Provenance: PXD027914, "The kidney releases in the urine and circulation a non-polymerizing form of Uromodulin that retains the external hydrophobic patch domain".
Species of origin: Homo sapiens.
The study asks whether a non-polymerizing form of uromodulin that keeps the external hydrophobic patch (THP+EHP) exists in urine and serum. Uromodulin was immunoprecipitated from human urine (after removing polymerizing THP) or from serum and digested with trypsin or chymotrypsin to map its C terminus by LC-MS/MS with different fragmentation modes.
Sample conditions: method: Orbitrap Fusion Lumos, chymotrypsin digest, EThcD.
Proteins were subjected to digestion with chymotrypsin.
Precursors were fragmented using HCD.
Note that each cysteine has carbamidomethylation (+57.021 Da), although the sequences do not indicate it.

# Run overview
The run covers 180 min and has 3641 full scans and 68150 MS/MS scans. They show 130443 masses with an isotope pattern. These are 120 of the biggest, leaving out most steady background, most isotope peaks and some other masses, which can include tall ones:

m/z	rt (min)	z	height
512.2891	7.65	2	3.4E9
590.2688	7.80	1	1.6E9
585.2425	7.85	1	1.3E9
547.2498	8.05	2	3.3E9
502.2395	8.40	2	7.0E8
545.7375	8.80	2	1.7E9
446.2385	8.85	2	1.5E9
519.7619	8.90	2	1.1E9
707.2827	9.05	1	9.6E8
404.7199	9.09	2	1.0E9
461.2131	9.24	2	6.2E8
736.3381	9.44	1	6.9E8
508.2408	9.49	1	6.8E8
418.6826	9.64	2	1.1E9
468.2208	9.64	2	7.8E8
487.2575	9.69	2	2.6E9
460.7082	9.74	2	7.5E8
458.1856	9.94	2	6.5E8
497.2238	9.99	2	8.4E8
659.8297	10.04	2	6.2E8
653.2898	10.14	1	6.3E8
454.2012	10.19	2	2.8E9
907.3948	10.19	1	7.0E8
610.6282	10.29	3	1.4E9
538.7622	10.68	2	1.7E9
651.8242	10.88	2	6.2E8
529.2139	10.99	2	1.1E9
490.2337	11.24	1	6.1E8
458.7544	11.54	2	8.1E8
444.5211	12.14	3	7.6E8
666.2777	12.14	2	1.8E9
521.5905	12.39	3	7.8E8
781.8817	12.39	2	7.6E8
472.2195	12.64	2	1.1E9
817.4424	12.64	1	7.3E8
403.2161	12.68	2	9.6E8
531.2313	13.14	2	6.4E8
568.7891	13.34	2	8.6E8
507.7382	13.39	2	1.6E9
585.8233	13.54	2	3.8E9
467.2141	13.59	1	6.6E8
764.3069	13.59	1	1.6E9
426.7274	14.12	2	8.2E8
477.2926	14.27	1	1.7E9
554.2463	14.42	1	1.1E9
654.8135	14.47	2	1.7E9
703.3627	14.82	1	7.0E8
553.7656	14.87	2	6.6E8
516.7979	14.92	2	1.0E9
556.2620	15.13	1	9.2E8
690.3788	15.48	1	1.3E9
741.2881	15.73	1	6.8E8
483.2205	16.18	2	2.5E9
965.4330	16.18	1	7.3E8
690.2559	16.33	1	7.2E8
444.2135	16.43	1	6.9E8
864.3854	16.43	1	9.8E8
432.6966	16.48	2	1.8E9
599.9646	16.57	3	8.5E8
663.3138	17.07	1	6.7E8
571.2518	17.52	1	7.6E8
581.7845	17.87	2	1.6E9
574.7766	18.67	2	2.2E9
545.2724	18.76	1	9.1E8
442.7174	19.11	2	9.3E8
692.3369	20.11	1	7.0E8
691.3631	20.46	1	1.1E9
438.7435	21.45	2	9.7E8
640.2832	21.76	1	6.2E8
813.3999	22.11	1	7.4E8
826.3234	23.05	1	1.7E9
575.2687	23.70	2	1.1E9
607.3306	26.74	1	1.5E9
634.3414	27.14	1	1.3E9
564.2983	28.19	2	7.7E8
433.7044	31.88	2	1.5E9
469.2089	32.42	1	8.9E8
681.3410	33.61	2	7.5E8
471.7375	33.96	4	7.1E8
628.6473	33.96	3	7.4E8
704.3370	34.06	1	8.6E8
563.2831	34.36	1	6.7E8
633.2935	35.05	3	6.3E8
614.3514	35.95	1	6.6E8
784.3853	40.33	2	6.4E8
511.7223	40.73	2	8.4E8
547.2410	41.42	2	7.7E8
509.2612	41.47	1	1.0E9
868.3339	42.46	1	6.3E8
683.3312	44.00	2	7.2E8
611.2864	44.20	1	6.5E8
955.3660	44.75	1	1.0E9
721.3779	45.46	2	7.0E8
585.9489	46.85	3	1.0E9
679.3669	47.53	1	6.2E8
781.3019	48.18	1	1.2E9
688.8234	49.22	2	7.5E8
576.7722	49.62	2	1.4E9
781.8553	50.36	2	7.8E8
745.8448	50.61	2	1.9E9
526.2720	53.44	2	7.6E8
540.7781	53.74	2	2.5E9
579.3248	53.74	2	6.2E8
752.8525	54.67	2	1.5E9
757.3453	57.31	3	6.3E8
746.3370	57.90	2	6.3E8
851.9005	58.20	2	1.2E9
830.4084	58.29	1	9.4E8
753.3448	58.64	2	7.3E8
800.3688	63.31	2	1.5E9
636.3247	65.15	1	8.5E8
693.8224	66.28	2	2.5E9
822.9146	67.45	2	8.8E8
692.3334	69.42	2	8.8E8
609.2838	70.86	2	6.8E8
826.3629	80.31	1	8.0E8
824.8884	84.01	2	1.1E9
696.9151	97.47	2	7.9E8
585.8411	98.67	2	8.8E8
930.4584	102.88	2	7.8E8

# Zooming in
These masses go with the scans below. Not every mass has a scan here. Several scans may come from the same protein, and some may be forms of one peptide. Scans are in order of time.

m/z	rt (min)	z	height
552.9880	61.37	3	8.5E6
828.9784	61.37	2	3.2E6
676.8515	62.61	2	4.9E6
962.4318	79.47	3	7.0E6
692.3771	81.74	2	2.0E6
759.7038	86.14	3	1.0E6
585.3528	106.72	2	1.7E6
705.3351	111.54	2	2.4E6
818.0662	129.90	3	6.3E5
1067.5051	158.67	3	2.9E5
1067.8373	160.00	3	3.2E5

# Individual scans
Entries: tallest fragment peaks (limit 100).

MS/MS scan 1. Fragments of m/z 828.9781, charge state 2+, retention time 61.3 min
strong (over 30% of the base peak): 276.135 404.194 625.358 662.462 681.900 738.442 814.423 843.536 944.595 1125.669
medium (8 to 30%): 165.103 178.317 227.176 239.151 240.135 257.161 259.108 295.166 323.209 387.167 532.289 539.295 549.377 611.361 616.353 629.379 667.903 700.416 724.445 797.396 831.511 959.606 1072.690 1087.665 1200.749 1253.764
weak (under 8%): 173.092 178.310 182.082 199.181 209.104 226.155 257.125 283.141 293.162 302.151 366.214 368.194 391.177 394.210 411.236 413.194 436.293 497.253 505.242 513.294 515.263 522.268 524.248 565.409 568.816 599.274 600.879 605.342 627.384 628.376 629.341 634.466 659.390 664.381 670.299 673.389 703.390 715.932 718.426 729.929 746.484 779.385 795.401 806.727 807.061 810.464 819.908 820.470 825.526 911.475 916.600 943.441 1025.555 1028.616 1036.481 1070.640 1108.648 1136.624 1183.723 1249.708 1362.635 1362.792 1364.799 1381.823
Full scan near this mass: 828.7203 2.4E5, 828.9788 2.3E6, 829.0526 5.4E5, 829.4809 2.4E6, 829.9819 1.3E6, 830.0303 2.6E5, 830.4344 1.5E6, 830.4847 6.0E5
Leading candidate: FQQKPGQPPKLLIY
Posterior probability: 0.99
Competing matches: n/a
Fragment matches:
- 182.082: y_1
- 295.166: y_2
- 746.484: y_6
- 843.536: y_7
- 1028.616: y_9
- 1125.669: y_10
- 1253.764: y_11
- 627.384: y_11(2+)
- 1381.823: y_12
- 276.135: b_2
- 404.194: b_3
- 532.289: b_4
- 629.341: b_5
- 814.423: b_7
- 911.475: b_8
- 1136.624: b_10
- 568.816: b_10(2+)
- 1249.708: b_11
- 625.358: b_11(2+)
- 1362.792: b_12
- 681.900: b_12(2+)
- 738.442: b_13(2+)
- 1108.648: y_10-NH3
- 1364.799: y_12-NH3
- 259.108: b_2-NH3
- 387.167: b_3-NH3
- 515.263: b_4-NH3
- 797.396: b_7-NH3
- 616.353: b_11-H2O(2+)
- 673.389: b_12-NH3(2+)
- 729.929: b_13-NH3(2+)
- 820.470: p-NH3(2+)
- 199.181: LL-CO internal
- 226.155: KP internal
- 227.176: LL internal
- 257.125: QQ internal
- 257.161: QK internal
- 283.141: PGQ internal
- 323.209: PPK internal
- 411.236: QKPG internal
- 436.293: PPKL internal
- 549.377: PPKLL internal
- 565.409: PKLLI internal
- 605.342: PGQPPK internal
- 662.462: PPKLLI internal

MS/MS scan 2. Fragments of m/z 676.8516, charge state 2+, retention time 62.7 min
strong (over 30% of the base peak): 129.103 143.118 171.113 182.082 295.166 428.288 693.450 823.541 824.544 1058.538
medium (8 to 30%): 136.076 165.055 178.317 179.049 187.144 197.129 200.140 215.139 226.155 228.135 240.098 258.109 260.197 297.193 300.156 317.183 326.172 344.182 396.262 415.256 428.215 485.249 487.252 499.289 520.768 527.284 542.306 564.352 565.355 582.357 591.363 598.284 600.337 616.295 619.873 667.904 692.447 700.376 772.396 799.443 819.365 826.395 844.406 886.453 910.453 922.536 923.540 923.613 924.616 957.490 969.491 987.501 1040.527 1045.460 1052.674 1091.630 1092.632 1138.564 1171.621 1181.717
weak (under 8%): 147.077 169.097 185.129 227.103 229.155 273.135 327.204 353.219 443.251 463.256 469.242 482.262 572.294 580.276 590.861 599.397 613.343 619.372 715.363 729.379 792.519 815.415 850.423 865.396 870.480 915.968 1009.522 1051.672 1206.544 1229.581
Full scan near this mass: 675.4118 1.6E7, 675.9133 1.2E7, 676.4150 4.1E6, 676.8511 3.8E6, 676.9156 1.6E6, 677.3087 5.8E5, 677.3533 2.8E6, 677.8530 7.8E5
Leading candidate: LTEVEKN[Deamidated]ATALY
Posterior probability: 0.99
Competing matches: n/a
Protein: Multiple inositol polyphosphate phosphatase 1 (MINPP1, Q9UNW1)
Fragment matches:
- 182.082: y_1
- 295.166: y_2
- 910.453: y_8
- 1009.522: y_9
- 1138.564: y_10
- 215.139: b_2
- 344.182: b_3
- 443.251: b_4
- 572.294: b_5
- 815.415: b_7
- 886.453: b_8
- 987.501: b_9
- 1058.538: b_10
- 1171.621: b_11
- 197.129: b_2-H2O
- 326.172: b_3-H2O
- 969.491: b_9-H2O
- 485.249: b_9-H2O(2+)
- 1040.527: b_10-H2O
- 520.768: b_10-H2O(2+)
- 187.144: a_2
- 415.256: a_4
- 136.076: imm Y

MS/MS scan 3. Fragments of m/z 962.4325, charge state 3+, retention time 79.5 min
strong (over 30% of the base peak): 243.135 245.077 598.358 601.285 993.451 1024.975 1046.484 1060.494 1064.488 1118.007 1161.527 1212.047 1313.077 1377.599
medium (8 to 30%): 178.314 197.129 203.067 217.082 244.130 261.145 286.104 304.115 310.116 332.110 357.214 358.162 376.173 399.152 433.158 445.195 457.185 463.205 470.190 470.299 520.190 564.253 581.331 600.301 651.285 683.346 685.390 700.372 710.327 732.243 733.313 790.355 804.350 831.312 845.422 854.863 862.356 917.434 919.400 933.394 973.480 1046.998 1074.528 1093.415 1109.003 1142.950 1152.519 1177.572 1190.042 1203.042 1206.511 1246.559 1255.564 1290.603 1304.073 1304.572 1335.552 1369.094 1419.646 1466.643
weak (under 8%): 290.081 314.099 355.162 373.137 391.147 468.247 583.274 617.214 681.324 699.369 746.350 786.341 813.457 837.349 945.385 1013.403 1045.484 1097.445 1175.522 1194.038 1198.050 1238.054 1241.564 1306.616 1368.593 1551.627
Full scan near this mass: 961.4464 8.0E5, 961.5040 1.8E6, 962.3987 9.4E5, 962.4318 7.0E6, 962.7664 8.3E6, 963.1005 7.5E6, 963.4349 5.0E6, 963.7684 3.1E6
Leading candidate: KDILQSCQTSEECELARAN[Deamidated]STSDEL
Posterior probability: 0.98
Competing matches: n/a
Protein: Multiple inositol polyphosphate phosphatase 1 (MINPP1, Q9UNW1)
Fragment matches:
- 261.145: y_2
- 376.173: y_3
- 463.205: y_4
- 564.253: y_5
- 651.285: y_6
- 837.349: y_8
- 993.451: y_9
- 1064.488: y_10
- 1177.572: y_11
- 1306.616: y_12
- 1466.643: y_13
- 244.130: b_2
- 357.214: b_3
- 470.299: b_4
- 598.358: b_5
- 685.390: b_6
- 845.422: b_7
- 973.480: b_8
- 1074.528: b_9
- 1290.603: b_11
- 1419.646: b_12
- 710.327: b_12(2+)
- 854.863: b_14(2+)
- 1024.975: b_17(2+)
- 1060.494: b_18(2+)
- 1118.007: b_19(2+)
- 1161.527: b_20(2+)
- 1212.047: b_21(2+)
- 1255.564: b_22(2+)
- 1313.077: b_23(2+)
- 1377.599: b_24(2+)
- 243.135: y_2-H2O
- 358.162: y_3-H2O
- 445.195: y_4-H2O
- 1046.484: y_10-H2O
- 581.331: b_5-NH3
- 1109.003: b_19-H2O(2+)
- 1152.519: b_20-H2O(2+)
- 1203.042: b_21-H2O(2+)
- 1246.559: b_22-H2O(2+)
- 1304.073: b_23-H2O(2+)
- 1304.572: b_23-NH3(2+)
- 1368.593: b_24-H2O(2+)
- 1369.094: b_24-NH3(2+)
- 203.067: N[Deamidated]S internal
- 217.082: SE internal
- 245.077: DE internal
- 286.104: N[Deamidated]ST-H2O internal
- 290.081: EC internal
- 304.115: N[Deamidated]ST internal
- 314.099: SDE-H2O internal
- 332.110: SDE internal
- 391.147: N[Deamidated]STS internal
- 433.158: TSDE internal

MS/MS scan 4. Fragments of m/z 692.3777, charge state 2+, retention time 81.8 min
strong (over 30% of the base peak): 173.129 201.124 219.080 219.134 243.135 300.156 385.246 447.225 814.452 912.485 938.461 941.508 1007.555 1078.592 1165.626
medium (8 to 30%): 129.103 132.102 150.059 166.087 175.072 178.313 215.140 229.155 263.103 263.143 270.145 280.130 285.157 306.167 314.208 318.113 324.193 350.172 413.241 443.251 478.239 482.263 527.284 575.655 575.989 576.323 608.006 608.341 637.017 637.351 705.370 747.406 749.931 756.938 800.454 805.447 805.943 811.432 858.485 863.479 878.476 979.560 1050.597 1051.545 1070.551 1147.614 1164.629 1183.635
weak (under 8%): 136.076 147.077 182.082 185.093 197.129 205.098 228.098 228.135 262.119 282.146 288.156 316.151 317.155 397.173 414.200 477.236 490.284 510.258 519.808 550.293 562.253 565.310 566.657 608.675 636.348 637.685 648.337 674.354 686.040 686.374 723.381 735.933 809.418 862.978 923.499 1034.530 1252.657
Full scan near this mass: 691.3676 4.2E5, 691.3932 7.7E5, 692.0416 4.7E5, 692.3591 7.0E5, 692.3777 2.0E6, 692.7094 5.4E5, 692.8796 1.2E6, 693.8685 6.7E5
Leading candidate: SLLEPRDPVASSL
Posterior probability: 0.99
Competing matches: n/a
Protein: Multiple inositol polyphosphate phosphatase 1 (MINPP1, Q9UNW1)
Fragment matches:
- 132.102: y_1
- 219.134: y_2
- 306.167: y_3
- 941.508: y_9
- 1070.551: y_10
- 1183.635: y_11
- 201.124: b_2
- 314.208: b_3
- 443.251: b_4
- 811.432: b_7
- 1007.555: b_9
- 1078.592: b_10
- 1165.626: b_11
- 1252.657: b_12
- 288.156: y_3-H2O
- 923.499: y_9-H2O
- 1147.614: b_11-H2O
- 173.129: a_2
- 979.560: a_9
- 1050.597: a_10
- 565.310: PRDPV internal
- 636.348: PRDPVA internal

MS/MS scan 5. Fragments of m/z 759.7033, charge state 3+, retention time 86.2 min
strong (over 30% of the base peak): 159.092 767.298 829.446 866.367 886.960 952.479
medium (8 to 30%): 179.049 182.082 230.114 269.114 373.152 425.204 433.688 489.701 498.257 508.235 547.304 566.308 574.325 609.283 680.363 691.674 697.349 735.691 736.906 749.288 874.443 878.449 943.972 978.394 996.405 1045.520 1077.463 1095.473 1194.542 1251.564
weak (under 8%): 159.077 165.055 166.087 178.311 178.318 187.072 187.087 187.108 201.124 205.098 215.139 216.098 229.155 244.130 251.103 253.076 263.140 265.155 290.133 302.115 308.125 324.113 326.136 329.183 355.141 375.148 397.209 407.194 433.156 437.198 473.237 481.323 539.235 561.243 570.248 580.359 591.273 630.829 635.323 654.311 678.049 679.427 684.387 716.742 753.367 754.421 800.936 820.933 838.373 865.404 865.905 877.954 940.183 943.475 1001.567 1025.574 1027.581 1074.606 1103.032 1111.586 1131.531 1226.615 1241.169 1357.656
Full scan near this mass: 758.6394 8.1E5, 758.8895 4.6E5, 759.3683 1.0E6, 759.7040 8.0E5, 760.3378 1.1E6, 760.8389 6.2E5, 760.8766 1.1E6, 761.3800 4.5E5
Leading candidate: ADWMDGQLVEKGRQDMRQL with an M+1 precursor
Posterior probability: 0.99
Competing matches: n/a
Protein: Multiple inositol polyphosphate phosphatase 1 (MINPP1, Q9UNW1)
Fragment matches:
- 547.304: y_4
- 566.308: y_9(2+)
- 630.829: y_10(2+)
- 680.363: y_11(2+)
- 736.906: y_12(2+)
- 800.936: y_13(2+)
- 829.446: y_14(2+)
- 886.960: y_15(2+)
- 952.479: y_16(2+)
- 635.323: y_16(3+)
- 1045.520: y_17(2+)
- 697.349: y_17(3+)
- 1103.032: y_18(2+)
- 735.691: y_18(3+)
- 187.072: b_2
- 373.152: b_3
- 865.404: b_15(2+)
- 820.933: y_14-NH3(2+)
- 877.954: y_15-H2O(2+)
- 878.449: y_15-NH3(2+)
- 943.475: y_16-H2O(2+)
- 943.972: y_16-NH3(2+)
- 355.141: b_3-H2O
- 159.077: a_2
- 753.367: p-H2O(3+)
- 302.115: DW internal
- 433.156: DWM internal
- 159.092: imm W
- 865.905: b_15(2+) M+1

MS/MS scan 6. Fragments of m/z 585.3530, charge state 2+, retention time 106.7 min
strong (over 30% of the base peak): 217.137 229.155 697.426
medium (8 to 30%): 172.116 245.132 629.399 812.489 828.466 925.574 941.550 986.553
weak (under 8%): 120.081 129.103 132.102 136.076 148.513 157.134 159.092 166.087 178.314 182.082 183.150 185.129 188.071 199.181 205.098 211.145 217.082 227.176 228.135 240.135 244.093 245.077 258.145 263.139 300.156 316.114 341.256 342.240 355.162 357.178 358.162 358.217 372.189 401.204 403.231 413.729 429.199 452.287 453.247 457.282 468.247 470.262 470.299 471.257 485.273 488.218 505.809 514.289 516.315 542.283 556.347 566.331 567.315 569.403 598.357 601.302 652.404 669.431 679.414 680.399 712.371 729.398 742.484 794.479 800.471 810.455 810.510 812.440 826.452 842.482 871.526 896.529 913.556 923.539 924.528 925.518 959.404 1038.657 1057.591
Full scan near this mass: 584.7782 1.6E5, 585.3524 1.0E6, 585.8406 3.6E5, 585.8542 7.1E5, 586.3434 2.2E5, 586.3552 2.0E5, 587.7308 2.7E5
Leading candidate: MLLNEKVLPL
Posterior probability: 0.99
Competing matches: n/a
Protein: Multiple inositol polyphosphate phosphatase 1 (MINPP1, Q9UNW1)
Fragment matches:
- 132.102: y_1
- 229.155: y_2
- 342.240: y_3
- 569.403: y_5
- 812.489: y_7
- 925.574: y_8
- 1038.657: y_9
- 245.132: b_2
- 358.217: b_3
- 601.302: b_5
- 729.398: b_6
- 828.466: b_7
- 941.550: b_8
- 211.145: y_2-H2O
- 794.479: y_7-H2O
- 712.371: b_6-NH3
- 810.455: b_7-H2O
- 923.539: b_8-H2O
- 924.528: b_8-NH3
- 217.137: a_2
- 800.471: a_7
- 913.556: a_8
- 199.181: LL-CO internal
- 227.176: LL internal
- 228.135: LN internal
- 240.135: EK-H2O internal
- 244.093: NE internal
- 258.145: EK internal
- 341.256: KVL internal
- 357.178: LNE internal
- 372.189: NEK internal
- 470.262: LLNE internal
- 470.299: EKVL internal
- 471.257: NEKV internal
- 485.273: LNEK internal

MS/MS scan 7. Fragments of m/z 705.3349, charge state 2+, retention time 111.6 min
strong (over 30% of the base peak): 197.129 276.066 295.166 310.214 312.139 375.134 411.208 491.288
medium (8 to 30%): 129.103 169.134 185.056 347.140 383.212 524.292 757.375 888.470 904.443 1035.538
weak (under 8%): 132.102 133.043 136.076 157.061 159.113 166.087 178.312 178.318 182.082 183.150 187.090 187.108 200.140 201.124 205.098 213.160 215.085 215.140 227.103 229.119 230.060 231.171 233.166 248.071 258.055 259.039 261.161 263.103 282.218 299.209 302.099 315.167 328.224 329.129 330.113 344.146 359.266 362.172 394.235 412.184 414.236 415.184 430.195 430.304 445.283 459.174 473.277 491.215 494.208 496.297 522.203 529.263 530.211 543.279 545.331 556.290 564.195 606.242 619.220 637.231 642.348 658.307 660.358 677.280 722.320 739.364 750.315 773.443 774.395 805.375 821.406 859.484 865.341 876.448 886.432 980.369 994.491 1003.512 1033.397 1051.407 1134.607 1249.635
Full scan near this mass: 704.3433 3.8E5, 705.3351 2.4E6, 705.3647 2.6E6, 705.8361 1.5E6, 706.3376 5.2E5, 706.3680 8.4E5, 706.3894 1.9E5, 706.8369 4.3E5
Leading candidate: CDVFDIDDAKVL
Posterior probability: 0.99
Competing matches: n/a
Protein: Multiple inositol polyphosphate phosphatase 1 (MINPP1, Q9UNW1)
Fragment matches:
- 132.102: y_1
- 231.171: y_2
- 359.266: y_3
- 430.304: y_4
- 545.331: y_5
- 660.358: y_6
- 773.443: y_7
- 888.470: y_8
- 1035.538: y_9
- 1134.607: y_10
- 1249.635: y_11
- 276.066: b_2
- 375.134: b_3
- 522.203: b_4
- 637.231: b_5
- 750.315: b_6
- 865.341: b_7
- 980.369: b_8
- 1051.407: b_9
- 213.160: y_2-H2O
- 642.348: y_6-H2O
- 258.055: b_2-H2O
- 619.220: b_5-H2O
- 1033.397: b_9-H2O
- 133.043: a_1
- 248.071: a_2
- 347.140: a_3
- 494.208: a_4
- 722.320: a_6
- 299.209: AKV internal
- 302.099: DDA internal
- 315.167: DAK internal
- 344.146: DID internal
- 362.172: DVF internal
- 414.236: DAKV internal
- 415.184: IDDA internal
- 430.195: DDAK internal
- 459.174: DIDD internal
- 491.215: FDID internal

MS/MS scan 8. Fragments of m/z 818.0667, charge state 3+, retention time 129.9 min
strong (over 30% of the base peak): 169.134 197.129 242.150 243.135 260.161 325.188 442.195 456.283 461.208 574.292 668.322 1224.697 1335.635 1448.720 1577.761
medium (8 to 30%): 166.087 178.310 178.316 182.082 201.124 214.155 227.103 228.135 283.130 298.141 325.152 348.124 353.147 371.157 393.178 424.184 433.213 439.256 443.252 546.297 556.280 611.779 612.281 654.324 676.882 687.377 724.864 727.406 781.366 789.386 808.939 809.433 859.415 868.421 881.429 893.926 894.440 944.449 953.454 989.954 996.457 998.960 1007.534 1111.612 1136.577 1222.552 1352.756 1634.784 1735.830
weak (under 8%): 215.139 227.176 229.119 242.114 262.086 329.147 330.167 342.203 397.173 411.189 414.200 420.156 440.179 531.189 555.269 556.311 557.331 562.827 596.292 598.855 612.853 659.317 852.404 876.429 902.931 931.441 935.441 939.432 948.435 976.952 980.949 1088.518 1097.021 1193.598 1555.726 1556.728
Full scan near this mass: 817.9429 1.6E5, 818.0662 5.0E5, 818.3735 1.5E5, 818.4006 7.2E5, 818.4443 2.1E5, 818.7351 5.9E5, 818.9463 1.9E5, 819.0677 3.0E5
Leading candidate: SGPEAPWRDPELLEGTCTPVQL
Posterior probability: 0.99
Competing matches: n/a
Protein: Multiple inositol polyphosphate phosphatase 1 (MINPP1, Q9UNW1)
Fragment matches:
- 260.161: y_2
- 456.283: y_4
- 557.331: y_5
- 242.114: b_3
- 371.157: b_4
- 442.195: b_5
- 881.429: b_8
- 996.457: b_9
- 1222.552: b_11
- 611.779: b_11(2+)
- 1335.635: b_12
- 668.322: b_12(2+)
- 1448.720: b_13
- 724.864: b_13(2+)
- 1577.761: b_14
- 789.386: b_14(2+)
- 1634.784: b_15
- 1735.830: b_16
- 868.421: b_16(2+)
- 948.435: b_17(2+)
- 998.960: b_18(2+)
- 1097.021: b_20(2+)
- 242.150: y_2-H2O
- 243.135: y_2-NH3
- 342.203: y_3-NH3
- 439.256: y_4-NH3
- 353.147: b_4-H2O
- 424.184: b_5-H2O
- 659.317: b_12-H2O(2+)
- 859.415: b_16-H2O(2+)
- 939.432: b_17-H2O(2+)
- 989.954: b_18-H2O(2+)
- 414.200: a_5
- 169.134: PV-CO internal
- 197.129: PV internal
- 227.103: PE internal
- 227.176: LL internal
- 228.135: VQ internal
- 262.086: TC internal
- 298.141: PEA internal
- 325.188: PVQ internal
- 420.156: GTCT internal
- 555.269: PWRD internal
- 781.366: PWRDPE internal
- 612.281: b_11(2+) M+1

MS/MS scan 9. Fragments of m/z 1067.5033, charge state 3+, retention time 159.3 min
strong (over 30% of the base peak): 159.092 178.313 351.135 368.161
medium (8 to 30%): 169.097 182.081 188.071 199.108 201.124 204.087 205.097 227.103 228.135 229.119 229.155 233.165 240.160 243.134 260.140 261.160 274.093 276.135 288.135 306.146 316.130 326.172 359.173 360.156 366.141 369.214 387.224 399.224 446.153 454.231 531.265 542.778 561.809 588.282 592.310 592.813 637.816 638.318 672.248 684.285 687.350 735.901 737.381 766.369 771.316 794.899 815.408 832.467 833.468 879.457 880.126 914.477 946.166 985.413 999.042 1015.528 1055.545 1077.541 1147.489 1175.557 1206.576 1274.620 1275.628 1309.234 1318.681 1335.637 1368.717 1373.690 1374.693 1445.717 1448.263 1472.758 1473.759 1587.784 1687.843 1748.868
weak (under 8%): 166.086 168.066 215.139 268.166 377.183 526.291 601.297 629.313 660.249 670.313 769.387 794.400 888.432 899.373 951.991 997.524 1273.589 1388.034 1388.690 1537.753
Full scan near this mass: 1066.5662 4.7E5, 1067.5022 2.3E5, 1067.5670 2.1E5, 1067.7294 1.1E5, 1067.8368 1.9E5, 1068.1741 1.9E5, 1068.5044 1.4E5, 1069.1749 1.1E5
Leading candidate: MISRTPEVTCVVVDVSQDDPEVQFTWY
Posterior probability: 0.90
Competing matches: n/a
Fragment matches:
- 182.081: y_1
- 368.161: y_2
- 815.408: b_7
- 914.477: b_8
- 1015.528: b_9
- 1175.557: b_10
- 588.282: b_10(2+)
- 1274.620: b_11
- 637.816: b_11(2+)
- 1373.690: b_12
- 687.350: b_12(2+)
- 1472.758: b_13
- 1587.784: b_14
- 794.400: b_14(2+)
- 997.524: b_9-H2O
- 326.172: PEV internal
- 359.173: CVV internal
- 377.183: QFT internal
- 446.153: SQDD internal
- 454.231: PEVQ internal
- 601.297: PEVQF internal
- 159.092: imm W
- 638.318: b_11(2+) M+1
- 794.899: b_14(2+) M+1
- 1275.628: b_11 M+1
- 1374.693: b_12 M+1
- 1473.759: b_13 M+1

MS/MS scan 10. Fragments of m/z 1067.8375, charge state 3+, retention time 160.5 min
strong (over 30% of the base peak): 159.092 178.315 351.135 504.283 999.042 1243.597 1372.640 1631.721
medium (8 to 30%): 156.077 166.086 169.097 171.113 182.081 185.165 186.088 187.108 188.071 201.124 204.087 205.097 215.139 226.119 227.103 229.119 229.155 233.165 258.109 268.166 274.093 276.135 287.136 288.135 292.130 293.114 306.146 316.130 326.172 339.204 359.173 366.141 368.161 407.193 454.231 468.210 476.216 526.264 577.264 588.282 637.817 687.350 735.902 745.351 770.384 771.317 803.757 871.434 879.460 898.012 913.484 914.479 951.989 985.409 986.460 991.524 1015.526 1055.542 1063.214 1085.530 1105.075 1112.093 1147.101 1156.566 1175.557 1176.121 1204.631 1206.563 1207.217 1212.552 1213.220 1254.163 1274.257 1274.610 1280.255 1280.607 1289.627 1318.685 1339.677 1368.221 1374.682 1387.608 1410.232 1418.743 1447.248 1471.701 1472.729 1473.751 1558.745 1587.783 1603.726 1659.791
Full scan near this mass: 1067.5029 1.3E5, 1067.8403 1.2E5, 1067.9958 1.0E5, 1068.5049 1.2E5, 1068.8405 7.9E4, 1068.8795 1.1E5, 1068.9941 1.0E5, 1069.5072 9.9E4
Leading candidate: MISRTPEVTCVVVDVSQDDPEVQFTWY with an M+1 precursor
Posterior probability: 0.90
Competing matches: n/a
Fragment matches:
- 182.081: y_1
- 368.161: y_2
- 914.479: b_8
- 1015.526: b_9
- 1175.557: b_10
- 588.282: b_10(2+)
- 637.817: b_11(2+)
- 687.350: b_12(2+)
- 1587.783: b_14
- 159.092: imm W

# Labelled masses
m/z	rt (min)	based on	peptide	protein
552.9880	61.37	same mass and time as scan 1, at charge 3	FQQKPGQPPKLLIY	-
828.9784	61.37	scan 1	FQQKPGQPPKLLIY	-
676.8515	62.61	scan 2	LTEVEKN[Deamidated]ATALY	MINPP1
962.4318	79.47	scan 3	KDILQSCQTSEECELARAN[Deamidated]STSDEL	MINPP1
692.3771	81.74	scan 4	SLLEPRDPVASSL	MINPP1
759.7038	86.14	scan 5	ADWMDGQLVEKGRQDMRQL with an M+1 precursor	MINPP1
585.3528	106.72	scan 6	MLLNEKVLPL	MINPP1
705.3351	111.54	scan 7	CDVFDIDDAKVL	MINPP1
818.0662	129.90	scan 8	SGPEAPWRDPELLEGTCTPVQL	MINPP1
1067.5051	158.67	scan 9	MISRTPEVTCVVVDVSQDDPEVQFTWY	-
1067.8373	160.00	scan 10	MISRTPEVTCVVVDVSQDDPEVQFTWY with an M+1 precursor	-

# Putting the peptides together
- Scans 2, 3, 4, 5, 6, 7 and 8: 7 peptides of Multiple inositol polyphosphate phosphatase 1 (MINPP1, Q9UNW1). These scans cover residues 31-43, 62-83, 139-157, 236-247, 302-313, 436-445 and 463-487 of its 487 residues.